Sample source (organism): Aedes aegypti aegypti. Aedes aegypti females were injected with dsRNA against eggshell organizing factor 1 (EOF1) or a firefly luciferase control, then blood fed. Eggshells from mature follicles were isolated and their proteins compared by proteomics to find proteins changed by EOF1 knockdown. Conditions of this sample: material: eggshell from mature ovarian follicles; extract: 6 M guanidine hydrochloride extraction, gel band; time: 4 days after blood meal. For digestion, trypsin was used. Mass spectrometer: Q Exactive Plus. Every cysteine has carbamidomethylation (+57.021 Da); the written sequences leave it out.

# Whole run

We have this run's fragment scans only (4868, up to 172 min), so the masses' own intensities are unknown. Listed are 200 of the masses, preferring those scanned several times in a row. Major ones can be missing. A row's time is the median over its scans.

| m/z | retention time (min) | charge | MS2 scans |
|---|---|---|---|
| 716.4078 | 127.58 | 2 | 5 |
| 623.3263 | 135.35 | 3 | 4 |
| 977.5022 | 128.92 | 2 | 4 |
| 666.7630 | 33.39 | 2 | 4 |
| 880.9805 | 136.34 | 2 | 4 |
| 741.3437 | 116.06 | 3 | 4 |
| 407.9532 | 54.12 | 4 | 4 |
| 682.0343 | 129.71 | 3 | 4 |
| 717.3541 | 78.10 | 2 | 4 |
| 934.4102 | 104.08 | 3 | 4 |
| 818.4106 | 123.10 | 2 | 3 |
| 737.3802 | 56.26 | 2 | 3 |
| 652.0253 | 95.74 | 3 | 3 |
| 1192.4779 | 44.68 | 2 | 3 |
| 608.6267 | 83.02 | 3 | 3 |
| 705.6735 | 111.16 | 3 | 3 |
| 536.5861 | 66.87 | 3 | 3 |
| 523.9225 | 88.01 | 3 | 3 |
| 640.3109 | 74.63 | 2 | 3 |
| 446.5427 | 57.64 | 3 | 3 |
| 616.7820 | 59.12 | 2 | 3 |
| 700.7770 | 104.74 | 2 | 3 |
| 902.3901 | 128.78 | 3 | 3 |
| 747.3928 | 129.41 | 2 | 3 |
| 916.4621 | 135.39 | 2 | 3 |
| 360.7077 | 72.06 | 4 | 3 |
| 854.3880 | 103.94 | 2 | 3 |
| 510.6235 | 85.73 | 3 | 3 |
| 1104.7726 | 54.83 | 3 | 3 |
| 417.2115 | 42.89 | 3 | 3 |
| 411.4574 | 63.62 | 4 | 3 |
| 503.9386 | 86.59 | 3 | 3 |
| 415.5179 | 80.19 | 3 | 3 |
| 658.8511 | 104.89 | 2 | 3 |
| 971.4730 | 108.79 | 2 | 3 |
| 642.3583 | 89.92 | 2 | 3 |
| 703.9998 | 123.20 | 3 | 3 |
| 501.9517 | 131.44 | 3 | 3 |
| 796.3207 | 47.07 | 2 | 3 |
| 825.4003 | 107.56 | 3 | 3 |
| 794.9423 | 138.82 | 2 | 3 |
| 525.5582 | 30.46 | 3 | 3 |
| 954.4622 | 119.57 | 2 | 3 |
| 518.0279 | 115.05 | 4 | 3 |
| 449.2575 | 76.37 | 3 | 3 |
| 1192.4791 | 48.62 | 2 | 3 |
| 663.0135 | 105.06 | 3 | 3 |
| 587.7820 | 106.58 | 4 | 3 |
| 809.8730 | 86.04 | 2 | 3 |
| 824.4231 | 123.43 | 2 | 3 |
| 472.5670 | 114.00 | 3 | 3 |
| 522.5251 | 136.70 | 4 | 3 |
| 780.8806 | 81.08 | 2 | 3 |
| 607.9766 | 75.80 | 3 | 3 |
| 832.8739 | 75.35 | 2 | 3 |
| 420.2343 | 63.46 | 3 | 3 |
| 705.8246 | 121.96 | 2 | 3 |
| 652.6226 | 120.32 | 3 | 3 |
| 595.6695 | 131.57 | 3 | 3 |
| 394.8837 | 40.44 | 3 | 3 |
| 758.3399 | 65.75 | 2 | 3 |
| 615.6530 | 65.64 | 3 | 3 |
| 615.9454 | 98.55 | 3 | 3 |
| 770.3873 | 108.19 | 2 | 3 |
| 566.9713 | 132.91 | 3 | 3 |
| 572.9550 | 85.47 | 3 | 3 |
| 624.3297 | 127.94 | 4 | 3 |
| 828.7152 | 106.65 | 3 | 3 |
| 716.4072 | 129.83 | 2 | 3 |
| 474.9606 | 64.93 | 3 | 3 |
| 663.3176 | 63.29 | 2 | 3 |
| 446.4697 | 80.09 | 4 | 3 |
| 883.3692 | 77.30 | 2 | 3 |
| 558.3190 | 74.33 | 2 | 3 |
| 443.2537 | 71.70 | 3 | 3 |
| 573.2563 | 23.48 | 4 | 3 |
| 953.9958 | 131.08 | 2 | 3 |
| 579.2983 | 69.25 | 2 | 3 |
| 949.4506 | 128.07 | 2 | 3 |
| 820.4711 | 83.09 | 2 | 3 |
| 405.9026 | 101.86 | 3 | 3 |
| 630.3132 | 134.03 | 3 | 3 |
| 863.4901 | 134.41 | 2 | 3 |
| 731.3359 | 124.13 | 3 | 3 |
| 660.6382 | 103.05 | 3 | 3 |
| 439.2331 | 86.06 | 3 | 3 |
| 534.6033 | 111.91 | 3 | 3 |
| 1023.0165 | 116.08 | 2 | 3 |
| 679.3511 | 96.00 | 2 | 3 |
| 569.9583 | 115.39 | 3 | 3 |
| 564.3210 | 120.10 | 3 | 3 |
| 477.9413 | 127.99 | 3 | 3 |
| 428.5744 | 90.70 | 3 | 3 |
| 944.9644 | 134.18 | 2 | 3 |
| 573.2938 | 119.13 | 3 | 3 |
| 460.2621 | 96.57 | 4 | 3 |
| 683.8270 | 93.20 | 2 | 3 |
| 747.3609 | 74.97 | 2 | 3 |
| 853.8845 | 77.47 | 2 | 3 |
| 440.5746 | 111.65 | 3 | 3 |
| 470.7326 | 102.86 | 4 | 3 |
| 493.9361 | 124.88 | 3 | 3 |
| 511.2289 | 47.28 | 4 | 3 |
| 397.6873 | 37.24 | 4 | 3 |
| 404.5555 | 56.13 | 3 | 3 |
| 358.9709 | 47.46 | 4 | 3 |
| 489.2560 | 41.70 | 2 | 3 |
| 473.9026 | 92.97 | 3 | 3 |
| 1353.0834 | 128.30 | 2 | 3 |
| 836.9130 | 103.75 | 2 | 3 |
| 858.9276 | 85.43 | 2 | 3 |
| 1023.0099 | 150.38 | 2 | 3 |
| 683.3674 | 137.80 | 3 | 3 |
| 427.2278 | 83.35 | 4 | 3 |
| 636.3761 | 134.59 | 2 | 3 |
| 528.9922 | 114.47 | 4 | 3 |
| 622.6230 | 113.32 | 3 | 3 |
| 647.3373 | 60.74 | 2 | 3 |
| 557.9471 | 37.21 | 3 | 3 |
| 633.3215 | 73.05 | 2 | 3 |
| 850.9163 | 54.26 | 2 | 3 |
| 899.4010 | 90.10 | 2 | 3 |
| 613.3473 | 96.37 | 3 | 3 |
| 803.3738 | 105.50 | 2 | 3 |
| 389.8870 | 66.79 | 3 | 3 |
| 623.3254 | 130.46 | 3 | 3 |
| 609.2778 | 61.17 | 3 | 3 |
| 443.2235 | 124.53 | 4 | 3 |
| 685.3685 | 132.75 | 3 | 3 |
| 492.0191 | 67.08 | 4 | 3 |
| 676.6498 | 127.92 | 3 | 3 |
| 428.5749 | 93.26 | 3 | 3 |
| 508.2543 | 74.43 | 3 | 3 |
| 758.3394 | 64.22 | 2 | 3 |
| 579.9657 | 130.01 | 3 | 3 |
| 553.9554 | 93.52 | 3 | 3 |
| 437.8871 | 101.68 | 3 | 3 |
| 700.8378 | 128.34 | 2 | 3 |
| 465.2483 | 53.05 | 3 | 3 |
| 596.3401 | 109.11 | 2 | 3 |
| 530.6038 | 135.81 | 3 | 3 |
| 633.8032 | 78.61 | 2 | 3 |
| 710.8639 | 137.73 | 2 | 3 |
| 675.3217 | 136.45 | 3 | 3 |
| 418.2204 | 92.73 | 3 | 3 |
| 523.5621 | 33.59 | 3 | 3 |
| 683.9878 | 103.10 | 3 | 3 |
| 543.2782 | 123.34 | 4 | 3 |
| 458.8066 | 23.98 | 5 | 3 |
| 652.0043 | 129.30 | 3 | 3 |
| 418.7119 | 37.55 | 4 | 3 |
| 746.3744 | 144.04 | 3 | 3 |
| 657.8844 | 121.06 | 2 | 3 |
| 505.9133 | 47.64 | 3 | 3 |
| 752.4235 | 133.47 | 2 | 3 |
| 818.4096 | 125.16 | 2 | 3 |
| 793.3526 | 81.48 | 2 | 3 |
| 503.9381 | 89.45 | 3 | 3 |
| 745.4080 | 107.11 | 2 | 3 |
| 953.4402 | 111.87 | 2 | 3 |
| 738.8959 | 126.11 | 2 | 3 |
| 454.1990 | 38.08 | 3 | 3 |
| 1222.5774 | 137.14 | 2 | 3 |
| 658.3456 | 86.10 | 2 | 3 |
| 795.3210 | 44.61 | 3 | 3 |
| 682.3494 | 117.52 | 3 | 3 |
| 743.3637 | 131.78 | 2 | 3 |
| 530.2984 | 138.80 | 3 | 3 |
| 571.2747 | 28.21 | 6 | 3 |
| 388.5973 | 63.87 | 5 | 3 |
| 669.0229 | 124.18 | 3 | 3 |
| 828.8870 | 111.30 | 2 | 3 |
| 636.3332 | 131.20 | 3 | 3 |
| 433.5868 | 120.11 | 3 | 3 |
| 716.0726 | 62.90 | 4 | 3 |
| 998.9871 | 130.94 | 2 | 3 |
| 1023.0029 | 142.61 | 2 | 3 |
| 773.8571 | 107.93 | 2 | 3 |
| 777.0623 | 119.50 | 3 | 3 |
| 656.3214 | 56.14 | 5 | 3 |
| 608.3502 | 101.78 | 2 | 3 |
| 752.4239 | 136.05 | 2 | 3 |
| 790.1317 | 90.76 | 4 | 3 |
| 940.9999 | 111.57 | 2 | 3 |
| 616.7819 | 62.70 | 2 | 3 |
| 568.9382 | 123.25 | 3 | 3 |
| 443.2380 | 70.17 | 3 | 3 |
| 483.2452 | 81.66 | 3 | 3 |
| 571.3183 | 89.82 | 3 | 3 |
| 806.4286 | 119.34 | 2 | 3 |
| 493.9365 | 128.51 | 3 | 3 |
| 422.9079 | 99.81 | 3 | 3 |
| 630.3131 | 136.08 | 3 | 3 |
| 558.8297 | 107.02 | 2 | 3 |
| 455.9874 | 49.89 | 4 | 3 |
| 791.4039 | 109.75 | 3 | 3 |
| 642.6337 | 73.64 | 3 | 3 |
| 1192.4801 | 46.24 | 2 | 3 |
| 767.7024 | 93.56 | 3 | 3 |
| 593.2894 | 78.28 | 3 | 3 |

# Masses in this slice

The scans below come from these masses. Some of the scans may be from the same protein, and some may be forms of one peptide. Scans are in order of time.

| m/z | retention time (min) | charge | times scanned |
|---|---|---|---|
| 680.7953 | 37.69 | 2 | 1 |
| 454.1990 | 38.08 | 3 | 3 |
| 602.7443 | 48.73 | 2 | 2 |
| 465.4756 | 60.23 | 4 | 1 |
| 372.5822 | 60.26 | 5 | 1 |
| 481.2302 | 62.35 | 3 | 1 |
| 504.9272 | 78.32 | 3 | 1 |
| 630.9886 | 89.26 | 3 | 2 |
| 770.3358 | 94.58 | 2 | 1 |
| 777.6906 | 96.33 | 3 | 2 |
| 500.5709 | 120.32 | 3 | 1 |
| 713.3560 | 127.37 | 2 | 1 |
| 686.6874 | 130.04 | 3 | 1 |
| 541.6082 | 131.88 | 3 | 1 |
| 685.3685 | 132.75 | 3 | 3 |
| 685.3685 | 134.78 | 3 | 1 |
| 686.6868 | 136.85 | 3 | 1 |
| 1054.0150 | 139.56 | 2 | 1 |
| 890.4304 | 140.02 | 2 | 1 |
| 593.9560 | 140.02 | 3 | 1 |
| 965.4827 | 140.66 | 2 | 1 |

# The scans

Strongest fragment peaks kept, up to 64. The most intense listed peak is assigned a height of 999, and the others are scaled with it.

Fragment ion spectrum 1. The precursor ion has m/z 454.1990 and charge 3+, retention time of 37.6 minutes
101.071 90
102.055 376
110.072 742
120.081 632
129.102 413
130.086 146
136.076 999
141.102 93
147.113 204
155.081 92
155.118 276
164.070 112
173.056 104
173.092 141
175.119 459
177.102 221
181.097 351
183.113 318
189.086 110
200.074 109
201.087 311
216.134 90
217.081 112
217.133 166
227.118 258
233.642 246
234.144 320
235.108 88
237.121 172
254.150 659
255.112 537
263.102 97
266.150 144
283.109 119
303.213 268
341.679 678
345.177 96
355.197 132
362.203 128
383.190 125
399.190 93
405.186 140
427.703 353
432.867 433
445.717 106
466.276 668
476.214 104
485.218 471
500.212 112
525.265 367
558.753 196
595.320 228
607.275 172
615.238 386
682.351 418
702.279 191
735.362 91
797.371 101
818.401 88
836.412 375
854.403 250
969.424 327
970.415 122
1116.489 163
Annotated peaks: 136.076 imm Y | 341.679 y5++ | 466.276 y3+ | 120.081 imm F | 485.218 y8++ | 175.119 y1+ | 432.867 parent-CH4SO+++ | 682.351 y5+ | 615.238 b6-CH4SO+ | 102.055 imm E | 427.703 y7++ | 181.097 b2-CH4SO+ | 969.424 y8+ | 303.213 y2+ | 854.403 y7+ | 233.642 y3++ | 595.320 y4+ | 558.753 y9++ | 607.275 y10++ | 1116.489 y9+ | 405.186 y10+++ | 500.212 b5-CH4SO+ | 217.081 int. SE | 189.086 int. SE-CO | 173.056 int. DG | 476.214 y8-H2O++ | 797.371 y6+ | 263.102 int. FD | 399.190 y6++ | 235.108 int. FD-CO
Likeliest peptide: M(+15.99)PFDGDSEYKR
Posterior probability: 0.99

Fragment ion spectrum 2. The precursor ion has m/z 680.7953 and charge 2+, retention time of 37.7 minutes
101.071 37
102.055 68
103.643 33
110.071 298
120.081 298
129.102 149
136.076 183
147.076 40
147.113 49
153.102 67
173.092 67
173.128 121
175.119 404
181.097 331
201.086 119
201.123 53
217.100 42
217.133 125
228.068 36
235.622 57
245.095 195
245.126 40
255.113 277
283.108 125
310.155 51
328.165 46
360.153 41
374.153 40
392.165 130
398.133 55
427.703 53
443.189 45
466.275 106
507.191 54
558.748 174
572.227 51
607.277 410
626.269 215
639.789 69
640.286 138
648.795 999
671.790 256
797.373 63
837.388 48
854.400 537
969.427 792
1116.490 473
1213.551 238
The same neutral mass as scan 1, in a different charge state and at about the same time. Shared peaks include that scan's y3+, y6+, y7+, y7++, y8+, y9+, y9++ and y10++.
Annotated peaks: 648.795 parent-CH4SO++ | 969.427 y8+ | 854.400 y7+ | 1116.490 y9+ | 607.277 y10++ | 175.119 y1+ | 181.097 b2-CH4SO+ | 120.081 imm F | 671.790 parent-H2O++ | 1213.551 y10+ | 245.095 b2+ | 136.076 imm Y | 558.748 y9++ | 392.165 b3+ | 217.133 int. PF-CO | 466.275 y3+ | 102.055 imm E | 797.373 y6+ | 507.191 b4+ | 427.703 y7++ | 328.165 b3-CH4SO+ | 443.189 b4-CH4SO+ | 217.100 a2+ | 360.153 int. PFD | 245.126 int. PF | 374.153 b3-H2O+
Likeliest peptide: M(+15.99)PFDGDSEYKR
Posterior probability: 0.99

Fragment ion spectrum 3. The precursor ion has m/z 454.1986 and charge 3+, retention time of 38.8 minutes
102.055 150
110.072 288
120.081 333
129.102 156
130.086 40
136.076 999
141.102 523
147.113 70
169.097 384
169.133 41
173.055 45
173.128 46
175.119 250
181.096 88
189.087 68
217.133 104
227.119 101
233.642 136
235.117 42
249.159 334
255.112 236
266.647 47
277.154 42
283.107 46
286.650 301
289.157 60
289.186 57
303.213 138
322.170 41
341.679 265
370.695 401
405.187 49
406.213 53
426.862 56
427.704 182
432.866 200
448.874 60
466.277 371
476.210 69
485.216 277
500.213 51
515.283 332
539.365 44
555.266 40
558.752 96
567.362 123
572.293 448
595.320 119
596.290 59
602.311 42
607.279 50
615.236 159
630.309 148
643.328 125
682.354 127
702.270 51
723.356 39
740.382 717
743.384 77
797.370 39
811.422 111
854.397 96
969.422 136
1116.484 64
Same precursor as scan 1. Shared peaks include that scan's y7+, y7++, y8+, y8++, y9+, y9++, y10++ and y10+++.
Annotated peaks: 136.076 imm Y | 466.277 y3+ | 120.081 imm F | 485.216 y8++ | 341.679 y5++ | 175.119 y1+ | 432.866 parent-CH4SO+++ | 427.704 y7++ | 615.236 b6-CH4SO+ | 102.055 imm E | 303.213 y2+ | 233.642 y3++ | 969.422 y8+ | 682.354 y5+ | 595.320 y4+ | 558.752 y9++ | 854.397 y7+ | 181.096 b2-CH4SO+ | 476.210 y8-H2O++ | 1116.484 y9+ | 289.157 y4-H2O++ | 500.213 b5-CH4SO+ | 702.270 b7-CH4SO+ | 607.279 y10++ | 405.187 y10+++ | 797.370 y6+
Likeliest peptide: M(+15.99)PFDGDSEYKR
Posterior probability: 0.99

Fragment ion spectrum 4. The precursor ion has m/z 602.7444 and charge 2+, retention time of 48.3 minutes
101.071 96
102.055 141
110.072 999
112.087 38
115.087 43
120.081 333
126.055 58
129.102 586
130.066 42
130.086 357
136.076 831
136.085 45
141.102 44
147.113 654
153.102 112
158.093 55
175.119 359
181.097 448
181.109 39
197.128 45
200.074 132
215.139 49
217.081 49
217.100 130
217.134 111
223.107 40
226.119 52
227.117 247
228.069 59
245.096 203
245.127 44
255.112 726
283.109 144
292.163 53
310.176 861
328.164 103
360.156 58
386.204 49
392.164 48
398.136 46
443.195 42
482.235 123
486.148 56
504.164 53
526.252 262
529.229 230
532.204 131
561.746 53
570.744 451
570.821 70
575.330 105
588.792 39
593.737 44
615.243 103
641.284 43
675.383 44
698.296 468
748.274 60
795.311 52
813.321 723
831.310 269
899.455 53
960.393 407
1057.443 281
Relative to scan 3, the neutral mass is about 156.10 Da lighter. Shifted by that mass: that scan's y2+ to 147.113 (y1+ here), y3+ to 310.176 (y2+ here), y5+ to 526.252 (y4+ here), y6+ to 641.284 (y5+ here), y7+ to 698.296 (y6+ here).
Annotated peaks: 310.176 y2+ | 136.076 imm Y | 813.321 y7+ | 147.113 y1+ | 129.102 y1-H2O+ | 698.296 y6+ | 570.744 parent-CH4SO++ | 181.097 b2-CH4SO+ | 960.393 y8+ | 130.086 y1-NH3+ | 120.081 imm F | 1057.443 y9+ | 526.252 y4+ | 529.229 y9++ | 245.096 b2+ | 102.055 imm E | 532.204 int. PFDGD | 217.100 a2+ | 217.134 int. PF-CO | 328.164 b3-CH4SO+ | 615.243 b6-CH4SO+ | 360.156 int. PFD | 292.163 y2-H2O+ | 795.311 y7-H2O+ | 217.081 int. SE | 392.164 b3+ | 245.127 int. PF | 593.737 parent-H2O++ | 641.284 y5+ | 443.195 b4-CH4SO+
Likeliest peptide: M(+15.99)PFDGDSEYK
Posterior probability: 0.99

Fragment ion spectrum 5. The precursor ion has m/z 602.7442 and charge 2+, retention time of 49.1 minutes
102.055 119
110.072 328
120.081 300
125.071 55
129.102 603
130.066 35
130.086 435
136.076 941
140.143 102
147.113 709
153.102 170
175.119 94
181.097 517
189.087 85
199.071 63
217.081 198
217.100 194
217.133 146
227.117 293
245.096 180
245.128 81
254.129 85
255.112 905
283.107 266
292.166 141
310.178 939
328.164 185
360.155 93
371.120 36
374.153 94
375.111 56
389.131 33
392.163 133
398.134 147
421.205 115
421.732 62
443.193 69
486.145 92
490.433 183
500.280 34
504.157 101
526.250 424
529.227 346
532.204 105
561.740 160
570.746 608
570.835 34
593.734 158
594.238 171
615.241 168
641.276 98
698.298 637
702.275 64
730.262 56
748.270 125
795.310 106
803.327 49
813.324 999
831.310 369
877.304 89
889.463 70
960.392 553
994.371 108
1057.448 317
Same precursor as scan 4. Recurring here: scan 4's y2+, y4+, y5+, y6+, y7+, y8+, y9+ and y9++.
Annotated peaks: 813.324 y7+ | 136.076 imm Y | 310.178 y2+ | 147.113 y1+ | 698.298 y6+ | 570.746 parent-CH4SO++ | 129.102 y1-H2O+ | 960.392 y8+ | 181.097 b2-CH4SO+ | 130.086 y1-NH3+ | 526.250 y4+ | 831.310 b8-CH4SO+ | 529.227 y9++ | 1057.448 y9+ | 120.081 imm F | 217.081 int. SE | 217.100 a2+ | 328.164 b3-CH4SO+ | 245.096 b2+ | 594.238 parent-H2O++ iso1 | 615.241 b6-CH4SO+ | 593.734 parent-H2O++ | 217.133 int. PF-CO | 292.166 y2-H2O+ | 392.163 b3+ | 102.055 imm E | 421.205 y3-H2O+ | 994.371 b9-CH4SO+ | 795.310 y7-H2O+ | 532.204 int. PFDGD | 641.276 y5+ | 374.153 b3-H2O+ | 360.155 int. PFD | 877.304 b8-H2O+ | 189.087 int. SE-CO | 245.128 int. PF | 443.193 b4-CH4SO+ | 702.275 b7-CH4SO+ | 199.071 int. SE-H2O | 375.111 int. DGDS | 389.131 int. GDSE
Likeliest peptide: M(+15.99)PFDGDSEYK
Posterior probability: 0.99

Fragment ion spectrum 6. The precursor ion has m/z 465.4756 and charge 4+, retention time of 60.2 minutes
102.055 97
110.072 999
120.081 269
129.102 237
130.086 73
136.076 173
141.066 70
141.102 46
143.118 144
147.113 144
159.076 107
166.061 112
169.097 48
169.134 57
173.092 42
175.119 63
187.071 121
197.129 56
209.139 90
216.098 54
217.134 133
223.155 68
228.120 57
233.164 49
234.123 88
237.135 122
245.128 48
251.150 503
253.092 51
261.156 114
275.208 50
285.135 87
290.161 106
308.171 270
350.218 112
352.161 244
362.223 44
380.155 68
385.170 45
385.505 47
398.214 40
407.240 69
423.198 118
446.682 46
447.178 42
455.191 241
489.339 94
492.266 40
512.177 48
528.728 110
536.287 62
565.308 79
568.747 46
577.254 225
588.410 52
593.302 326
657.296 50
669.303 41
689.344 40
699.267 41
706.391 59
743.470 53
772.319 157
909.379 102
Annotated peaks: 110.072 imm H | 251.150 int. IH | 593.302 b6+ | 308.171 b3+ | 120.081 imm F | 455.191 y8++ | 129.102 y1-H2O+ | 577.254 y10++ | 772.319 y7+ | 143.118 a2+ | 147.113 y1+ | 217.134 int. PF-CO | 237.135 int. HV | 187.071 int. GE | 423.198 int. HVGE | 261.156 y2+ | 350.218 int. IHV | 528.728 y9++ | 159.076 int. GE-CO | 290.161 b3-H2O+ | 909.379 y8+ | 102.055 imm E | 209.139 int. HV-CO | 285.135 int. FH | 565.308 a6+ | 130.086 y1-NH3+ | 407.240 b4+ | 223.155 int. IH-CO | 706.391 b7+ | 228.120 y4++ | 253.092 int. HD | 657.296 y6+ | 245.128 int. PF | 385.505 y10+++ iso1 | 446.682 y8-NH3++ | 385.170 y10+++ | 398.214 y3+
Likeliest peptide: GIHVGELPFHDSDGHNK
Posterior probability: 0.99

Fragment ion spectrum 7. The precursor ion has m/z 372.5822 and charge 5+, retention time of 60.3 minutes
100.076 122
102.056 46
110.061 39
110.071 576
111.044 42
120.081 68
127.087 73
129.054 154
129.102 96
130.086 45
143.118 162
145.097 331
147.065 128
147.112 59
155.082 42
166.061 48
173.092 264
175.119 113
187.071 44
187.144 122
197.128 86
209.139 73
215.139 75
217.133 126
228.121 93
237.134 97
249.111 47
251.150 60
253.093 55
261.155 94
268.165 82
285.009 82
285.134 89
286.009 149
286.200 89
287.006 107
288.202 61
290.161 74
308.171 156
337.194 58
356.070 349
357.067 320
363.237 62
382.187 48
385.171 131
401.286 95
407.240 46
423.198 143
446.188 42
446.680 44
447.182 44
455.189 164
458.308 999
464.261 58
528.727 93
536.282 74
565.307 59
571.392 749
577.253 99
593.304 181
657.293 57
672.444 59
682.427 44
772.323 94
Same neutral mass as scan 6, at another charge and at about the same time. Recurring here: scan 6's y2+, y4++, y6+, y7+, y8++, y9++, y10++ and y10+++.
Annotated peaks: 110.071 imm H | 593.304 b6+ | 455.189 y8++ | 143.118 a2+ | 308.171 b3+ | 423.198 int. HVGE | 385.171 y10+++ | 577.253 y10++ | 129.102 y1-H2O+ | 261.155 y2+ | 772.323 y7+ | 528.727 y9++ | 228.121 y4++ | 290.161 b3-H2O+ | 120.081 imm F | 565.307 a6+ | 147.112 y1+ | 464.261 b5+ | 657.293 y6+ | 382.187 int. PFH | 102.056 imm E | 407.240 b4+ | 130.086 y1-NH3+ | 447.182 y8-NH3++ iso1 | 446.680 y8-NH3++ | 446.188 y8-H2O++
Likeliest peptide: GIHVGELPFHDSDGHNK
Posterior probability: 0.99

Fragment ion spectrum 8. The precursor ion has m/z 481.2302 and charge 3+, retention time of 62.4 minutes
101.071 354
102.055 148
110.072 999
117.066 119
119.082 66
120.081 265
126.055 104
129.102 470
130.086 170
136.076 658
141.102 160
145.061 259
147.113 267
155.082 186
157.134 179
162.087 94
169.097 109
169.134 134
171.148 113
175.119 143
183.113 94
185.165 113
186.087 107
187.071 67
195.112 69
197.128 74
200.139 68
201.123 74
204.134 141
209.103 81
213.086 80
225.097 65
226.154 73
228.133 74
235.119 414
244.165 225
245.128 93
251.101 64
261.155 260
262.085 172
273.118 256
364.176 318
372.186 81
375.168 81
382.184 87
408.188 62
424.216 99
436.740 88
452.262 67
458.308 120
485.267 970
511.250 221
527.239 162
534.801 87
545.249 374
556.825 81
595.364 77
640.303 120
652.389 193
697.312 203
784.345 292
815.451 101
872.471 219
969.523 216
Annotated peaks: 110.072 imm H | 136.076 imm Y | 129.102 y1-H2O+ | 235.119 b2+ | 545.249 b4+ | 364.176 b3-H2O+ | 784.345 y8+ | 147.113 y1+ | 120.081 imm F | 261.155 y3+ | 511.250 y5+ | 697.312 y7+ | 130.086 y1-NH3+ | 527.239 b4-H2O+ | 102.055 imm E | 204.134 y2+ | 424.216 y4+ | 183.113 int. IS-H2O | 245.128 int. PF | 382.184 b3+ | 201.123 int. IS | 187.071 int. GE | 251.101 int. SY
Likeliest peptide: HPFYISGESYGGK
Posterior probability: 0.99
Likely co-fragmented peptide: SGQVVPGYGHAVLR/3 at m/z 480.60, with 145.061 b2+ | 175.119 y1+ | 273.118 b3+ | 372.186 b4+ | 458.308 y4+ | 595.364 y5+ | 652.389 y6+ | 815.451 y7+ | 872.471 y8+ | 969.523 y9+

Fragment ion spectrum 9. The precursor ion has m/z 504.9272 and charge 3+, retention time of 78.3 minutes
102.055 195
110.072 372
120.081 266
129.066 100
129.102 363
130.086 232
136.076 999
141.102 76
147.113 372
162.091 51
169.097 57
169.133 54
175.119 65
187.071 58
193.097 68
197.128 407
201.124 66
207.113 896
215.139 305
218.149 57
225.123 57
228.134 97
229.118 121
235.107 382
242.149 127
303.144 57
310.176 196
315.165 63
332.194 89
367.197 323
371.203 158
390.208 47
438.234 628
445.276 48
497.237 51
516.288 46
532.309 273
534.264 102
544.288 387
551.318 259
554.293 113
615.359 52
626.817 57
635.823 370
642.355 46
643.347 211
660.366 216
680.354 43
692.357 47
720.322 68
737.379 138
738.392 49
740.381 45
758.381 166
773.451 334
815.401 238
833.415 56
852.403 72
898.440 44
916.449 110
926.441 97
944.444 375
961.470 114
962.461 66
Annotated peaks: 136.076 imm Y | 438.234 y4+ | 544.288 b4-H2O+ | 944.444 b8-H2O+ | 147.113 y1+ | 635.823 y11++ | 129.102 y1-H2O+ | 367.197 y3+ | 215.139 a2+ | 551.318 y5+ | 815.401 b7-H2O+ | 130.086 y1-NH3+ | 310.176 y2+ | 102.055 a1+ | 758.381 b6-H2O+ | 371.203 int. RVD | 737.379 y7+ | 242.149 int. IAG | 554.293 y10++ | 534.264 int. YRVD | 129.066 int. AG | 852.403 y8+ | 962.461 b8+ | 187.071 int. GE | 225.123 b2-H2O+ | 626.817 y11-H2O++ | 833.415 b7+ | 680.354 y6+
Likeliest peptide: EIYRVDGEIAGYK
Posterior probability: 0.99

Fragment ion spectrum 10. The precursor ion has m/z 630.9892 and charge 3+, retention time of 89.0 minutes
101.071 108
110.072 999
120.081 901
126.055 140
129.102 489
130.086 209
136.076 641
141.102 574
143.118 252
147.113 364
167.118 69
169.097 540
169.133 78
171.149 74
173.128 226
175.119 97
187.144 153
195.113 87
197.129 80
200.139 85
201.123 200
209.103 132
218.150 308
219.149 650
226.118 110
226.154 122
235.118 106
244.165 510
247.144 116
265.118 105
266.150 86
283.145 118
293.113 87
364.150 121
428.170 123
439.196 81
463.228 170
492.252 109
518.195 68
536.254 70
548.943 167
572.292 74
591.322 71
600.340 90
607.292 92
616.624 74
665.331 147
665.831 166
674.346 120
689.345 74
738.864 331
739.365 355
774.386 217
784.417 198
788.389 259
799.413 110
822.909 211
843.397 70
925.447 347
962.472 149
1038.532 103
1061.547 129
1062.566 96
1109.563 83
Annotated peaks: 110.072 imm H | 120.081 imm F | 219.149 a2+ | 136.076 imm Y | 141.102 int. PA-CO | 169.097 int. PA | 244.165 y2+ | 129.102 y1-H2O+ | 147.113 y1+ | 739.365 y13++ iso1 | 925.447 y8+ | 738.864 y13++ | 788.389 y7+ | 774.386 y14++ | 822.909 y15++ | 130.086 y1-NH3+ | 463.228 y8++ | 548.943 y15+++ | 665.831 y12++ iso1 | 665.331 y12++ | 226.154 y2-H2O+ | 674.346 y6+ | 247.144 b2+ | 226.118 int. QP | 101.071 imm Q | 1038.532 y9+ | 1109.563 y10+ | 439.196 int. AFGY | 197.129 int. VP | 169.133 int. VP-CO | 536.254 int. PAFGY
Likeliest peptide: FVPAFGYAIHNSQSQPK
Posterior probability: 0.99

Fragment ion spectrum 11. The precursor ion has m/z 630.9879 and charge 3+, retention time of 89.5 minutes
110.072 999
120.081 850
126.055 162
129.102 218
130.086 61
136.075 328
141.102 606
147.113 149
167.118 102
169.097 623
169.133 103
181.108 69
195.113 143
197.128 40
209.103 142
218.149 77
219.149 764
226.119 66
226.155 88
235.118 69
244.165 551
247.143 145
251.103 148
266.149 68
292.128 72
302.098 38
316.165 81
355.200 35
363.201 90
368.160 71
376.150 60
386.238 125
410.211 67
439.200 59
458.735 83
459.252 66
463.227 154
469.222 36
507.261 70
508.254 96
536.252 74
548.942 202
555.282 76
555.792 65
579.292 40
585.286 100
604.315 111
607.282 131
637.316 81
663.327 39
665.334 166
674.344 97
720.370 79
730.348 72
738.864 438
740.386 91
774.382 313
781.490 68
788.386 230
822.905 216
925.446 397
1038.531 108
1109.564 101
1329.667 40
Same precursor as scan 10. The peaks in common include that scan's y8++, y9+, y10+, y12++, y13++, y14++, y15++ and y15+++.
Annotated peaks: 110.072 imm H | 120.081 imm F | 219.149 a2+ | 169.097 int. PA | 141.102 int. PA-CO | 244.165 y2+ | 738.864 y13++ | 925.446 y8+ | 136.075 imm Y | 774.382 y14++ | 788.386 y7+ | 129.102 y1-H2O+ | 822.905 y15++ | 548.942 y15+++ | 665.334 y12++ | 463.227 y8++ | 147.113 y1+ | 247.143 b2+ | 607.282 int. PAFGYA | 1038.531 y9+ | 169.133 int. VP-CO | 1109.564 y10+ | 674.344 y6+ | 226.155 y2-H2O+ | 316.165 int. PAF | 555.282 y10++ | 536.252 int. PAFGY | 292.128 int. GYA | 730.348 y13-NH3++ | 368.160 int. FGY | 226.119 int. QP | 459.252 y4+ | 130.086 y1-NH3+ | 439.200 int. AFGY | 197.128 int. VP | 355.200 y3-NH3+
Likeliest peptide: FVPAFGYAIHNSQSQPK
Posterior probability: 0.99

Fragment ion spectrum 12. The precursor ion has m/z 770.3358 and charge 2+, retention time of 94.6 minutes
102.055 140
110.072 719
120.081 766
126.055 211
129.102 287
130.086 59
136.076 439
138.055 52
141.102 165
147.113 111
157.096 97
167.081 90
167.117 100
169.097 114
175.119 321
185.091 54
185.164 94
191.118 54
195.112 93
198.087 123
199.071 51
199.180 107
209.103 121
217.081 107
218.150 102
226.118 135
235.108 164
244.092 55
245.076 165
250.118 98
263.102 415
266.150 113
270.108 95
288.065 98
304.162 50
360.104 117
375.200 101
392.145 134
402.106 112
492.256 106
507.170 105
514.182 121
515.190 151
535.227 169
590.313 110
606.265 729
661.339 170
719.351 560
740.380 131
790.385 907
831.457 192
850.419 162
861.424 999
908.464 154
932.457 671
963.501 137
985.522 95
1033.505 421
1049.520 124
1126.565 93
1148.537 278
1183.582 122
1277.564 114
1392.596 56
Annotated peaks: 861.424 y8+ | 790.385 y7+ | 120.081 imm F | 606.265 y5+ | 932.457 y9+ | 719.351 y6+ | 1033.505 y10+ | 263.102 b2+ | 175.119 y1+ | 1148.537 y11+ | 535.227 y4+ | 245.076 int. DE | 235.108 a2+ | 102.055 imm E | 392.145 b3+ | 360.104 int. DED | 1277.564 y12+ | 217.081 int. DT | 507.170 b4+ | 375.200 y3+ | 1392.596 y13+ | 199.071 int. DT-H2O | 304.162 y2+
Likeliest peptide: FDEDTAAAIACAER
Posterior probability: 0.90

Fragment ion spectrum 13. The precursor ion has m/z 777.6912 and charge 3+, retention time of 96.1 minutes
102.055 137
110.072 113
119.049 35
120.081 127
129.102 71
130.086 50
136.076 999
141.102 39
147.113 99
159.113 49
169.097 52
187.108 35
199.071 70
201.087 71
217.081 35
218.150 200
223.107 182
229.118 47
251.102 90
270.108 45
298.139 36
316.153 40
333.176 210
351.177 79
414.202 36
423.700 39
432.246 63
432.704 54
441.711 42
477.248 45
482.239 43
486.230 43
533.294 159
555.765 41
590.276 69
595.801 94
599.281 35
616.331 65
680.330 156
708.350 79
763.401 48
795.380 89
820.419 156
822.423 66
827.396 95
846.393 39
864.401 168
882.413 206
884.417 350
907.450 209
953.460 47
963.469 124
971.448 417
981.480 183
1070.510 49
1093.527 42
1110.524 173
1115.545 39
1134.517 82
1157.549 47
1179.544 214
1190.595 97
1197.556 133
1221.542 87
Annotated peaks: 136.076 imm Y | 971.448 y9+ | 884.417 y8+ | 1179.544 b11-H2O+ | 333.176 y3+ | 907.450 y9-CH4SO+ | 882.413 b8+ | 218.150 y2+ | 981.480 b9+ | 223.107 int. SY-CO | 1110.524 b10+ | 864.401 b8-H2O+ | 533.294 y5+ | 680.330 y6+ | 820.419 y8-CH4SO+ | 102.055 imm E | 1197.556 b11+ | 120.081 imm F | 963.469 b9-H2O+ | 110.072 imm H | 147.113 y1+ | 827.396 y7+ | 251.102 int. SY | 795.380 b7+ | 1221.542 y11+ | 1134.517 y10+ | 351.177 b3+ | 708.350 b6+ | 129.102 y1-H2O+ | 199.071 int. ES-H2O | 590.276 b11-H2O++ | 616.331 y6-CH4SO+ | 432.246 y4+ | 432.704 b8-H2O++ | 169.097 int. SV-H2O | 130.086 y1-NH3+ | 159.113 int. SV-CO | 1070.510 y10-CH4SO+ | 763.401 y7-CH4SO+ | 229.118 int. VE | 1157.549 y11-CH4SO+ | 486.230 y9++ | 482.239 b9-H2O++ | 441.711 b8++ | 555.765 b10++ | 316.153 y3-NH3+ | 414.202 y7++ | 298.139 b5++ | 187.108 int. SV | 599.281 b11++ | 217.081 int. ES
Likeliest peptide: VNHPM(+15.99)LSSVESYSGFM(+15.99)TVDAK
Posterior probability: 0.99

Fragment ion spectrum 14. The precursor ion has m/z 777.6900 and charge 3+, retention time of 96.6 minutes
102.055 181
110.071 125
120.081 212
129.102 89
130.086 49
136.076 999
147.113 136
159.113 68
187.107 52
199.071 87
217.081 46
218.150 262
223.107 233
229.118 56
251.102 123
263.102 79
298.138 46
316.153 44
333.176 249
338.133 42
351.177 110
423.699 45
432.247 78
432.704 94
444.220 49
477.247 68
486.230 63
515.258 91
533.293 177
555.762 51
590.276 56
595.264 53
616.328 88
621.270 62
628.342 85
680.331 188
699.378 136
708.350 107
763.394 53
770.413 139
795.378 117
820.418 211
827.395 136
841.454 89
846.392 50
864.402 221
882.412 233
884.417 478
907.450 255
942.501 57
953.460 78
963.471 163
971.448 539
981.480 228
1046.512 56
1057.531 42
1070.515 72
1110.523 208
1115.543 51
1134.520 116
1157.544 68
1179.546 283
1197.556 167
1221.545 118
Same precursor as scan 13. Recurring here: that scan's y5+, y6+, y7+, y8+, y9+, y9++, y10+ and y11+.
Annotated peaks: 136.076 imm Y | 971.448 y9+ | 884.417 y8+ | 1179.546 b11-H2O+ | 218.150 y2+ | 907.450 y9-CH4SO+ | 333.176 y3+ | 882.412 b8+ | 223.107 int. SY-CO | 981.480 b9+ | 864.402 b8-H2O+ | 120.081 imm F | 820.418 y8-CH4SO+ | 1110.523 b10+ | 680.331 y6+ | 102.055 imm E | 533.293 y5+ | 1197.556 b11+ | 963.471 b9-H2O+ | 827.395 y7+ | 147.113 y1+ | 110.071 imm H | 251.102 int. SY | 1221.545 y11+ | 795.378 b7+ | 1134.520 y10+ | 351.177 b3+ | 708.350 b6+ | 432.704 b8-H2O++ | 129.102 y1-H2O+ | 616.328 y6-CH4SO+ | 199.071 int. ES-H2O | 432.247 y4+ | 1070.515 y10-CH4SO+ | 159.113 int. SV-CO | 1157.544 y11-CH4SO+ | 486.230 y9++ | 590.276 b11-H2O++ | 229.118 int. VE | 763.394 y7-CH4SO+ | 595.264 b5+ | 187.107 int. SV | 555.762 b10++ | 130.086 y1-NH3+ | 217.081 int. ES | 298.138 b5++ | 316.153 y3-NH3+ | 338.133 int. SYS
Likeliest peptide: VNHPM(+15.99)LSSVESYSGFM(+15.99)TVDAK
Posterior probability: 0.99

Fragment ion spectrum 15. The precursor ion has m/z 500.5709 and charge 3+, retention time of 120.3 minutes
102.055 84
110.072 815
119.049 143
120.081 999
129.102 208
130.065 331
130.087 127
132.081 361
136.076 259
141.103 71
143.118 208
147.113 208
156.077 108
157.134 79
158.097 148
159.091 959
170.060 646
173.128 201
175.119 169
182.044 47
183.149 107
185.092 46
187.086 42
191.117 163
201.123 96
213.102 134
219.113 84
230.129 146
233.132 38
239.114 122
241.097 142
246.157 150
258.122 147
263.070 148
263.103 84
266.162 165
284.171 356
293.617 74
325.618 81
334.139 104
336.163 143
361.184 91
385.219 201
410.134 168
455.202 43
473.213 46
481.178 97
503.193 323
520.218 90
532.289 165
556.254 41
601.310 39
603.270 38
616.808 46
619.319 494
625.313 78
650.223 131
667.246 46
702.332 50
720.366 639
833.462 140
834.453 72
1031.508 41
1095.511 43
Annotated peaks: 120.081 imm F | 159.091 imm W | 110.072 imm H | 720.366 y6+ | 619.319 y5+ | 284.171 y2+ | 147.113 y1+ | 129.102 y1-H2O+ | 385.219 y3+ | 532.289 y4+ | 266.162 y2-H2O+ | 191.117 int. AF-CO | 263.070 int. DM(+15.99) | 258.122 b2+ | 230.129 a2+ | 130.087 y1-NH3+ | 239.114 int. TH | 334.139 int. AFD | 481.178 int. AFDM(+15.99) | 520.218 b4+ | 263.103 int. FD | 219.113 int. AF | 473.213 int. SFTH | 1095.511 y9+ | 1031.508 y9-CH4SO+ | 601.310 y5-H2O+
Likeliest peptide: WAFDM(+15.99)ITSFTHK
Posterior probability: 0.99

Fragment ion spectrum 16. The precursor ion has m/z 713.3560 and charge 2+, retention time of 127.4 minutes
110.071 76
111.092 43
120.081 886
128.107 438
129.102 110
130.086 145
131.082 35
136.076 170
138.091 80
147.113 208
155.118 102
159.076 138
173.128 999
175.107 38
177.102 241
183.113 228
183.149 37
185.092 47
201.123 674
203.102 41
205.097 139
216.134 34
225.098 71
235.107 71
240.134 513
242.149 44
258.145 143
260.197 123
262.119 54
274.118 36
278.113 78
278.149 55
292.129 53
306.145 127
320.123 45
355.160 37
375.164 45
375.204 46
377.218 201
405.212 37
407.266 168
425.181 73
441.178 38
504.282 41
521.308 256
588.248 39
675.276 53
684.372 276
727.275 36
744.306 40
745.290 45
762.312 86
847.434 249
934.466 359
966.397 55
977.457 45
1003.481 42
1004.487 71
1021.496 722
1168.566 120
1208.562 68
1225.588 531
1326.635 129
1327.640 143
Annotated peaks: 173.128 a2+ | 120.081 imm F | 1021.496 y8+ | 201.123 b2+ | 1225.588 y10+ | 240.134 b3-H2O+ | 934.466 y7+ | 684.372 y5+ | 521.308 y4+ | 847.434 y6+ | 177.102 int. GF-CO | 183.113 b2-H2O+ | 147.113 y1+ | 377.218 a4+ | 136.076 imm Y | 407.266 y3+ | 130.086 y1-NH3+ | 258.145 b3+ | 1327.640 y11+ iso1 | 205.097 int. GF | 159.076 int. TG | 1326.635 y11+ | 306.145 int. TGF | 260.197 y2+ | 1168.566 y9+ | 129.102 y1-H2O+ | 278.113 int. YN | 425.181 int. YNF | 235.107 int. FS | 1208.562 y10-NH3+ | 262.119 int. NF | 292.129 int. GFS | 375.204 int. NFI | 1003.481 y8-H2O+ | 504.282 y4-NH3+ | 588.248 int. YYNF | 441.178 int. YYN | 405.212 b4+ | 274.118 int. GFS-H2O | 131.082 int. TG-CO
Likeliest peptide: VTGFSSYYNFIK
Posterior probability: 0.99

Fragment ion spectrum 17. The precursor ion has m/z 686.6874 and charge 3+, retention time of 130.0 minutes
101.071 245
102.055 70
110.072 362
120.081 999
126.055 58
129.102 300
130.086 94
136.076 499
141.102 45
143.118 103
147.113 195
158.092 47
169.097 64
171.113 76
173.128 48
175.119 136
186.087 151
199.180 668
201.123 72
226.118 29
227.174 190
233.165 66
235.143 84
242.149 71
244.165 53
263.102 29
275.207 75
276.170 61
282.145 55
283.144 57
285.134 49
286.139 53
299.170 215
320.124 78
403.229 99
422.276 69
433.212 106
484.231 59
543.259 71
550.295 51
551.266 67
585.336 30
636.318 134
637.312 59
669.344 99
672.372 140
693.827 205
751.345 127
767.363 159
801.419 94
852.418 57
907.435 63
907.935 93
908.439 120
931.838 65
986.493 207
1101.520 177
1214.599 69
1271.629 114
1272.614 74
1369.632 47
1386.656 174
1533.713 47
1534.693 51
Annotated peaks: 120.081 imm F | 199.180 a2+ | 136.076 imm Y | 129.102 y1-H2O+ | 101.071 imm Q | 299.170 int. IQG | 986.493 y8+ | 693.827 y12++ | 147.113 y1+ | 227.174 b2+ | 1101.520 y9+ | 1386.656 y12+ | 767.363 y13++ | 186.087 int. QG | 672.372 y5+ | 636.318 y11++ | 908.439 y16-NH3++ iso1 | 1271.629 y11+ | 143.118 int. GL-CO | 801.419 y6+ | 130.086 y1-NH3+ | 907.935 y16-NH3++ | 320.124 int. FDG | 171.113 int. GL | 275.207 y2+ | 242.149 int. IQ | 102.055 imm E | 422.276 y3+ | 1214.599 y10+ | 551.266 y9++ | 907.435 y16-H2O++ | 276.170 int. FK | 852.418 y15++ | 286.139 int. DGL | 1369.632 y12-NH3+ | 1533.713 y13+ | 158.092 int. QG-CO | 585.336 y4+ | 263.102 int. FD
Likeliest peptide: LIQGLFDGLDGQESYFKK
Posterior probability: 0.99

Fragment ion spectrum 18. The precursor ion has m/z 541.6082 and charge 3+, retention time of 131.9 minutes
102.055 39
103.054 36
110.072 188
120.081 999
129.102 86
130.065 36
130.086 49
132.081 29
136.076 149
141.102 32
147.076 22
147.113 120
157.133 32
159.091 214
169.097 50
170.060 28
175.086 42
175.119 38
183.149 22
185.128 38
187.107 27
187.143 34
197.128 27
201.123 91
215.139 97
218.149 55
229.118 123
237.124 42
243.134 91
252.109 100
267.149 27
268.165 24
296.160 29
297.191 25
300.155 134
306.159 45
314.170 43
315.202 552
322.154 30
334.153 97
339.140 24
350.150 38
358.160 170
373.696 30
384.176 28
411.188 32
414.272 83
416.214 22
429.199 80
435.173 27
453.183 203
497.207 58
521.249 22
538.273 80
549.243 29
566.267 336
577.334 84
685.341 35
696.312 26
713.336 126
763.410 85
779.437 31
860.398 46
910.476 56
Annotated peaks: 120.081 imm F | 315.202 y3+ | 566.267 b5+ | 159.091 imm W | 453.183 b4+ | 110.072 imm H | 136.076 imm Y | 713.336 b6+ | 147.113 y1+ | 252.109 b2+ | 334.153 int. FW | 201.123 y2-NH3+ | 129.102 y1-H2O+ | 763.410 y6+ | 577.334 y5+ | 414.272 y4+ | 538.273 a5+ | 910.476 y7+ | 218.149 y2+ | 169.097 int. PA | 130.086 y1-NH3+ | 860.398 b7+ | 306.159 int. FW-CO | 350.150 int. WY | 685.341 a6+ | 141.102 int. PA-CO | 322.154 int. WY-CO | 373.696 y6-NH3++ | 549.243 b5-NH3+ | 197.128 int. VP | 435.173 b4-H2O+ | 696.312 b6-NH3+ | 297.191 y3-H2O+ | 268.165 int. VPA | 339.140 b3+
Likeliest peptide: HNSNLFFWYVPAK
Posterior probability: 0.99

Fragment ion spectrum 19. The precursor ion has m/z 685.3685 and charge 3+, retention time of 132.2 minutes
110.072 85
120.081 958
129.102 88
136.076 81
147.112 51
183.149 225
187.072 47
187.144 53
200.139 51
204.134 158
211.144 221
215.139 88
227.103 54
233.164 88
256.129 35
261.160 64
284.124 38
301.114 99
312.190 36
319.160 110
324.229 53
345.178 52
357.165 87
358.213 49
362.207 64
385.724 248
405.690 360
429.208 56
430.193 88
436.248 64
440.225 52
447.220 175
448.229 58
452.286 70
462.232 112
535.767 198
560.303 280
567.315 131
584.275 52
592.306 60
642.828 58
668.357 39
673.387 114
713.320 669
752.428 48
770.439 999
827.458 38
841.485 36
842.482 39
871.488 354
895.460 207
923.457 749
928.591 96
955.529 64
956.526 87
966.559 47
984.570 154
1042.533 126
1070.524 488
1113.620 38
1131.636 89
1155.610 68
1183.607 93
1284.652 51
Annotated peaks: 770.439 y7+ | 120.081 imm F | 923.457 b9+ | 713.320 b7+ | 1070.524 b10+ | 405.690 b8++ | 871.488 y8+ | 560.303 y5+ | 385.724 y7++ | 183.149 int. PL-CO | 211.144 int. PL | 895.460 a9+ | 535.767 b10++ | 447.220 y4+ | 204.134 y2+ | 984.570 y9+ | 567.315 int. PLLQD | 1042.533 a10+ | 673.387 y6+ | 462.232 b9++ | 319.160 y3+ | 301.114 int. QDG | 1183.607 b11+ | 1131.636 y10+ | 430.193 y4-NH3+ | 129.102 y1-H2O+ | 215.139 int. LT | 233.164 int. LF-CO | 357.165 b7++ | 452.286 int. PLLQ | 1155.610 a11+ | 362.207 int. FLT | 261.160 int. LF | 436.248 y8++ | 592.306 b11++ | 642.828 b12++ | 429.208 y4-H2O+ | 227.103 int. EP | 187.144 int. LT-CO | 324.229 int. PLL | 440.225 b4+ | 584.275 b6+ | 147.112 y1+ | 1284.652 b12+ | 358.213 int. PLF | 752.428 y7-H2O+ | 966.559 y9-H2O+ | 187.072 int. GE | 1113.620 y10-H2O+ | 284.124 int. PGE | 312.190 int. LTP
Likeliest peptide: RPGESGEPLFLTPLLQDGK
Posterior probability: 0.99

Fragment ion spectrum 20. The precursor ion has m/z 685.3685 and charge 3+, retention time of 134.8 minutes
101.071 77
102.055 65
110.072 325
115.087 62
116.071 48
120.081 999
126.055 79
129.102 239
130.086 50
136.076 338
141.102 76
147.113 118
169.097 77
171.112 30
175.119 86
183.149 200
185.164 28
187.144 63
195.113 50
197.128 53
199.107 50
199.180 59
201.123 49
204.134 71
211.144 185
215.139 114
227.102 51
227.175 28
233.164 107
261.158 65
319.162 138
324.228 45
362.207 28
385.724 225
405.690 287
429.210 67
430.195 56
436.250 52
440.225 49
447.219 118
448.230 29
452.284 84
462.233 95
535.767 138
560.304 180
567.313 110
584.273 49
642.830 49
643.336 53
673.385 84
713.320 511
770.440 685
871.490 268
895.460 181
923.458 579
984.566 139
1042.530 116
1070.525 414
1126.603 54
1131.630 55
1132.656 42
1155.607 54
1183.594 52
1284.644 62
Same precursor as scan 19, but 3 min later. Shared peaks include that scan's y5+, y6+, y7+, y7++, y8+, y8++, y9+ and y10+.
Annotated peaks: 120.081 imm F | 770.440 y7+ | 923.458 b9+ | 713.320 b7+ | 1070.525 b10+ | 405.690 b8++ | 871.490 y8+ | 129.102 y1-H2O+ | 385.724 y7++ | 183.149 int. PL-CO | 211.144 int. PL | 895.460 a9+ | 560.304 y5+ | 984.566 y9+ | 319.162 y3+ | 535.767 b10++ | 147.113 y1+ | 447.219 y4+ | 1042.530 a10+ | 215.139 int. LT | 567.313 int. PLLQD | 233.164 int. LF-CO | 462.233 b9++ | 673.385 y6+ | 452.284 int. PLLQ | 101.071 imm Q | 204.134 y2+ | 429.210 y4-H2O+ | 261.158 int. LF | 102.055 imm E | 187.144 int. LT-CO | 1284.644 b12+ | 199.180 int. LL-CO | 430.195 y4-NH3+ | 1131.630 y10+ | 643.336 b12++ iso1 | 197.128 int. LT-H2O | 436.250 y8++ | 227.102 int. EP | 199.107 int. TP | 130.086 y1-NH3+ | 584.273 b6+ | 440.225 b4+ | 642.830 b12++ | 324.228 int. PLL | 171.112 int. TP-CO | 227.175 int. LL | 362.207 int. FLT
Likeliest peptide: RPGESGEPLFLTPLLQDGK
Posterior probability: 0.99

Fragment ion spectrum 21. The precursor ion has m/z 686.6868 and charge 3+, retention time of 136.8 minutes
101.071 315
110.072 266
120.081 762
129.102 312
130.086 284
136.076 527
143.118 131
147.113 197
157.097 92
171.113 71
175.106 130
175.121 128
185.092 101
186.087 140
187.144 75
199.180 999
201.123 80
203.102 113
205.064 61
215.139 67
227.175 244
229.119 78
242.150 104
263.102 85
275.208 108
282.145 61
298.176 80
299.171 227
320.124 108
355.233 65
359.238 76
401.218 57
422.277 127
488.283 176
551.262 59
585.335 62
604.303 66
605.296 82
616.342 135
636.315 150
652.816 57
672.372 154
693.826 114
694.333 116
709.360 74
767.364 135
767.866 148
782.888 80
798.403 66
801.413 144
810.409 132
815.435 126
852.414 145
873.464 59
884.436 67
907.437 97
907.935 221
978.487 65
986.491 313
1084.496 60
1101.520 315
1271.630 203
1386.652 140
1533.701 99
Same precursor as scan 17, but 7 min later. The peaks in common include scan 17's y9+, y9++, y11+, y11++, y12+, y12++, y13++ and y15++.
Annotated peaks: 199.180 a2+ | 120.081 imm F | 136.076 imm Y | 101.071 imm Q | 1101.520 y9+ | 986.491 y8+ | 129.102 y1-H2O+ | 130.086 y1-NH3+ | 227.175 b2+ | 299.171 int. IQG | 907.935 y16-NH3++ | 1271.630 y11+ | 147.113 y1+ | 672.372 y5+ | 636.315 y11++ | 767.866 y13++ iso1 | 852.414 y15++ | 801.413 y6+ | 186.087 int. QG | 1386.652 y12+ | 767.364 y13++ | 143.118 int. GL-CO | 422.277 y3+ | 694.333 y12++ iso1 | 693.826 y12++ | 275.208 y2+ | 320.124 int. FDG | 242.150 int. IQ | 907.437 y16-H2O++ | 263.102 int. FD | 201.123 int. LD-CO | 229.119 int. LD | 171.113 int. GL | 355.233 b3+ | 585.335 y4+ | 1084.496 y9-NH3+ | 551.262 y9++
Likeliest peptide: LIQGLFDGLDGQESYFKK
Posterior probability: 0.99

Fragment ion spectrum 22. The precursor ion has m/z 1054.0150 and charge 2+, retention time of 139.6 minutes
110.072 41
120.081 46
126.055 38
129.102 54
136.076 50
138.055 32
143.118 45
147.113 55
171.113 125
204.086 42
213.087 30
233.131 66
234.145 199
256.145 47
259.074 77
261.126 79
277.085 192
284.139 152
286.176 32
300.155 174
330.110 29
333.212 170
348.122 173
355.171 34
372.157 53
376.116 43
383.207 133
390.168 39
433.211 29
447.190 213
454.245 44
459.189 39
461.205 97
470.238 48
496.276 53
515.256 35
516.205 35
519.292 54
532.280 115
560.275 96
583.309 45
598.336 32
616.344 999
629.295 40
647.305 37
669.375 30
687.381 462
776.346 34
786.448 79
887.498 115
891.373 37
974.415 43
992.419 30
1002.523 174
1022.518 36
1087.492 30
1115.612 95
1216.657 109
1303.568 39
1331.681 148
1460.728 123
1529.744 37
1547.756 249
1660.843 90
Annotated peaks: 616.344 y5+ | 687.381 y6+ | 1547.756 y14+ | 447.190 b4+ | 234.145 y2+ | 277.085 int. EM(+15.99) | 1002.523 y9+ | 300.155 b3+ | 348.122 int. AEM(+15.99) | 333.212 y3+ | 284.139 int. PW | 1331.681 y12+ | 383.207 int. PWV | 171.113 b2+ | 1460.728 y13+ | 887.498 y8+ | 532.280 a5+ | 1216.657 y11+ | 461.205 int. AEM(+15.99)L | 560.275 b5+ | 1115.612 y10+ | 1660.843 y15+ | 261.126 int. M(+15.99)L | 786.448 y7+ | 259.074 int. EM(+15.99)-H2O | 233.131 int. M(+15.99)L-CO | 147.113 y1+ | 519.292 y4+ | 129.102 y1-H2O+ | 372.157 int. EM(+15.99)L-H2O | 496.276 b5-CH4SO+ | 470.238 int. PWVS | 256.145 int. PW-CO | 143.118 a2+ | 583.309 b6-CH4SO+ | 454.245 int. VAPW | 974.415 b9-H2O+ | 629.295 b6-H2O+ | 390.168 int. EM(+15.99)L | 1303.568 b12-H2O+ | 1529.744 y14-H2O+ | 891.373 b8+ | 647.305 b6+ | 776.346 b7+ | 598.336 y5-H2O+ | 992.419 b9+ | 669.375 y6-H2O+ | 1087.492 b10-H2O+ | 330.110 int. AEM(+15.99)-H2O
Likeliest peptide: VAEM(+15.99)LSEDTLDTVAPWVSK
Posterior probability: 0.99

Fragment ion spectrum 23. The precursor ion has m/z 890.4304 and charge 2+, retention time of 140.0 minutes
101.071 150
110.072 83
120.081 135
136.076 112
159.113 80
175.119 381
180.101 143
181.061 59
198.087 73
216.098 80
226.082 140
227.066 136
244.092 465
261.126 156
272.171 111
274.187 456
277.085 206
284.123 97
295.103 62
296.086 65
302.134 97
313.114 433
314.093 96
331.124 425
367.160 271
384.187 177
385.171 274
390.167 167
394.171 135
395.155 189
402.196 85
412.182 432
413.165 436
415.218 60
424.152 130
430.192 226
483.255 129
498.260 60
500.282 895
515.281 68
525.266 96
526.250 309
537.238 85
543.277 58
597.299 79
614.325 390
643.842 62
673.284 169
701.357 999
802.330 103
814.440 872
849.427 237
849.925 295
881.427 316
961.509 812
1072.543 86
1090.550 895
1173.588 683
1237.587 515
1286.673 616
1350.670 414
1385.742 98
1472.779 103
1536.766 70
Annotated peaks: 701.357 y6+ | 1090.550 y9+ | 500.282 y4+ | 814.440 y7+ | 961.509 y8+ | 1173.588 y10-CH4SO+ | 1286.673 y11-CH4SO+ | 1237.587 y10+ | 244.092 b2+ | 274.187 y2+ | 413.165 b4-NH3+ | 313.114 b3-H2O+ | 412.182 b4-H2O+ | 331.124 b3+ | 1350.670 y11+ | 614.325 y5+ | 175.119 y1+ | 881.427 parent-H2O++ | 526.250 b5-NH3+ | 430.192 b4+ | 277.085 int. M(+15.99)E | 673.284 b6-NH3+ | 390.167 int. LM(+15.99)E | 261.126 int. LM(+15.99) | 101.071 a1+ | 226.082 b2-H2O+ | 227.066 b2-NH3+ | 120.081 imm F | 424.152 int. M(+15.99)EF | 483.255 y4-NH3+ | 802.330 b7-NH3+ | 1472.779 y13-CH4SO+ | 1385.742 y12-CH4SO+ | 284.123 int. DSV-H2O | 302.134 int. DSV | 525.266 b5-H2O+ | 1072.543 y9-H2O+ | 402.196 a4+ | 537.238 int. LM(+15.99)EF | 216.098 a2+ | 597.299 y5-NH3+ | 1536.766 y13+ | 515.281 a5+ | 415.218 int. DSVL | 543.277 b5+
Likeliest peptide: QDSVLM(+15.99)EFLSNPEVR
Posterior probability: 0.99

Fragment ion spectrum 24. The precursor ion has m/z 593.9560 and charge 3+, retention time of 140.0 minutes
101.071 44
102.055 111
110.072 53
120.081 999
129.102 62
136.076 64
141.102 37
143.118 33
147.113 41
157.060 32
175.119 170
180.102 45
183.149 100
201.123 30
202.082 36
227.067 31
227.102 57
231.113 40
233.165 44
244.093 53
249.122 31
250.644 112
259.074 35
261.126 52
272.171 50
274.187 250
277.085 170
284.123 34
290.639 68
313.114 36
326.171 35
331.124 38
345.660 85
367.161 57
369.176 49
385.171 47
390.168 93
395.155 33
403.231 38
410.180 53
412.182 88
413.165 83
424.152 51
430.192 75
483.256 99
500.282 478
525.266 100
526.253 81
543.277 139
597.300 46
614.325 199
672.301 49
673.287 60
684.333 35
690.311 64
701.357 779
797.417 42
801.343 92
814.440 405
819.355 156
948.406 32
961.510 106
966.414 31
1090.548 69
The same neutral mass as scan 23, at another charge and at about the same time. Shared peaks include that scan's y1+, y2+, y4+, y5+, y6+, y7+, y8+ and y9+.
Annotated peaks: 120.081 imm F | 701.357 y6+ | 500.282 y4+ | 814.440 y7+ | 274.187 y2+ | 614.325 y5+ | 277.085 int. M(+15.99)E | 175.119 y1+ | 819.355 b7+ | 543.277 b5+ | 250.644 y4++ | 102.055 imm E | 961.510 y8+ | 525.266 b5-H2O+ | 483.256 y4-NH3+ | 390.168 int. LM(+15.99)E | 801.343 b7-H2O+ | 412.182 b4-H2O+ | 413.165 b4-NH3+ | 526.253 b5-NH3+ | 430.192 b4+ | 1090.548 y9+ | 690.311 b6+ | 673.287 b6-NH3+ | 227.102 int. PE | 244.093 b2+ | 261.126 int. LM(+15.99) | 424.152 int. M(+15.99)EF | 672.301 b6-H2O+ | 597.300 y5-NH3+ | 101.071 a1+ | 797.417 y7-NH3+ | 331.124 b3+ | 403.231 y3+ | 313.114 b3-H2O+ | 202.082 int. SN | 326.171 int. PEV | 259.074 int. M(+15.99)E-H2O | 684.333 y6-NH3+ | 948.406 b8-H2O+ | 966.414 b8+ | 227.067 b2-NH3+ | 201.123 int. LS
Likeliest peptide: QDSVLM(+15.99)EFLSNPEVR
Posterior probability: 0.99

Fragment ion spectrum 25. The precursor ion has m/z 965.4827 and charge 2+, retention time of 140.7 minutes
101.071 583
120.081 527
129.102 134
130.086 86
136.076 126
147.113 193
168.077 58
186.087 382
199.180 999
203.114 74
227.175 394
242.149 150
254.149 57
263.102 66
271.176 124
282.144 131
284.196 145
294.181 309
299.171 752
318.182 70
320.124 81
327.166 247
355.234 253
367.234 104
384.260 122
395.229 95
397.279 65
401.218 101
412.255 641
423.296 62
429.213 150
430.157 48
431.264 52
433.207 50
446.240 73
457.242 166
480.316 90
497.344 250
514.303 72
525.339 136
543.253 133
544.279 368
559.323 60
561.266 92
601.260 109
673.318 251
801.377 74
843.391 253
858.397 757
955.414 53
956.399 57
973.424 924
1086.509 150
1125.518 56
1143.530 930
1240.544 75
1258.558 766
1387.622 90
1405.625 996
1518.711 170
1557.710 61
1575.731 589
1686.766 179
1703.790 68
Relative to scan 21, the neutral mass is about 128.09 Da lighter. The peaks in common include that scan's b2+, b3+ and y1+. Shifted by that mass: that scan's y3+ to 294.181 (y2+ here), y4+ to 457.242 (y3+ here), y5+ to 544.279 (y4+ here), y6+ to 673.318 (y5+ here), y8+ to 858.397 (y7+ here).
Annotated peaks: 199.180 a2+ | 1405.625 y12+ | 1143.530 y10+ | 973.424 y8+ | 1258.558 y11+ | 858.397 y7+ | 299.171 int. IQG | 412.255 b4+ | 1575.731 y14+ | 101.071 imm Q | 120.081 imm F | 227.175 b2+ | 186.087 int. QG | 544.279 y4+ | 294.181 y2+ | 843.391 y15-H2O++ | 355.234 b3+ | 673.318 y5+ | 497.344 a5+ | 147.113 y1+ | 1686.766 y15-NH3+ | 1518.711 y13+ | 457.242 y3+ | 1086.509 y9+ | 242.149 int. IQ | 525.339 b5+ | 129.102 y1-H2O+ | 136.076 imm Y | 384.260 a4+ | 395.229 b4-NH3+ | 1387.622 y12-H2O+ | 130.086 y1-NH3+ | 320.124 int. FDG | 1240.544 y11-H2O+ | 801.377 y6+ | 446.240 int. QGLF | 318.182 int. GLF | 1703.790 y15+ | 263.102 int. FD | 1557.710 y14-H2O+ | 956.399 y8-NH3+ | 1125.518 y10-H2O+ | 955.414 y8-H2O+ | 433.207 int. GLFD | 430.157 int. DGQE
Likeliest peptide: LIQGLFDGLDGQESYFK
Posterior probability: 0.99

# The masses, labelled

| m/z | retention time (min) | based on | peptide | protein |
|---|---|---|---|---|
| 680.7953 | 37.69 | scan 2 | M(+15.99)PFDGDSEYKR | VCP |
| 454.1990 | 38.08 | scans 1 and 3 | M(+15.99)PFDGDSEYKR | VCP |
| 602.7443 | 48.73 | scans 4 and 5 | M(+15.99)PFDGDSEYK | VCP |
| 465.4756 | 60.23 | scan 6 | GIHVGELPFHDSDGHNK | VCP |
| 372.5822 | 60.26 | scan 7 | GIHVGELPFHDSDGHNK | VCP |
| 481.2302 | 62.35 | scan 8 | HPFYISGESYGGK | VCP |
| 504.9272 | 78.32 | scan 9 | EIYRVDGEIAGYK | VCP |
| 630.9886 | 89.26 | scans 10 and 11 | FVPAFGYAIHNSQSQPK | VCP |
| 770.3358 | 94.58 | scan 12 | FDEDTAAAIACAER | VCP |
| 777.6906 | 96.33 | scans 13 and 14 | VNHPM(+15.99)LSSVESYSGFM(+15.99)TVDAK | VCP |
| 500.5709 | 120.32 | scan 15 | WAFDM(+15.99)ITSFTHK | VCP |
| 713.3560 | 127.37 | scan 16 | VTGFSSYYNFIK | VCP |
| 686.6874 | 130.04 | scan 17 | LIQGLFDGLDGQESYFKK | VCP |
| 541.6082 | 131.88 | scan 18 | HNSNLFFWYVPAK | VCP |
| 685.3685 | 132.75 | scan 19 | RPGESGEPLFLTPLLQDGK | VCP |
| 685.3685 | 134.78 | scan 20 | RPGESGEPLFLTPLLQDGK | VCP |
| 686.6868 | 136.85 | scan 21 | LIQGLFDGLDGQESYFKK | VCP |
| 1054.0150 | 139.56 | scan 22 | VAEM(+15.99)LSEDTLDTVAPWVSK | VCP |
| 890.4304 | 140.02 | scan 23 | QDSVLM(+15.99)EFLSNPEVR | VCP |
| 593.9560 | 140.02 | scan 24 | QDSVLM(+15.99)EFLSNPEVR | VCP |
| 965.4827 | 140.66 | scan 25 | LIQGLFDGLDGQESYFK | VCP |

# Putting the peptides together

- Scans 1, 2, 3, 4, 5, 6, 7, 8, 9, 10, 11, 12, 13, 14, 15, 16, 17, 18, 19, 20, 21, 22, 23, 24 and 25: 16 peptides of Vitellogenic carboxypeptidase (VCP, P42660). These scans cover residues 38-56, 66-99, 199-228, 267-280, 289-318, 325-339, 341-376, 406-416, 420-432 and 457-468 of its 471 residues.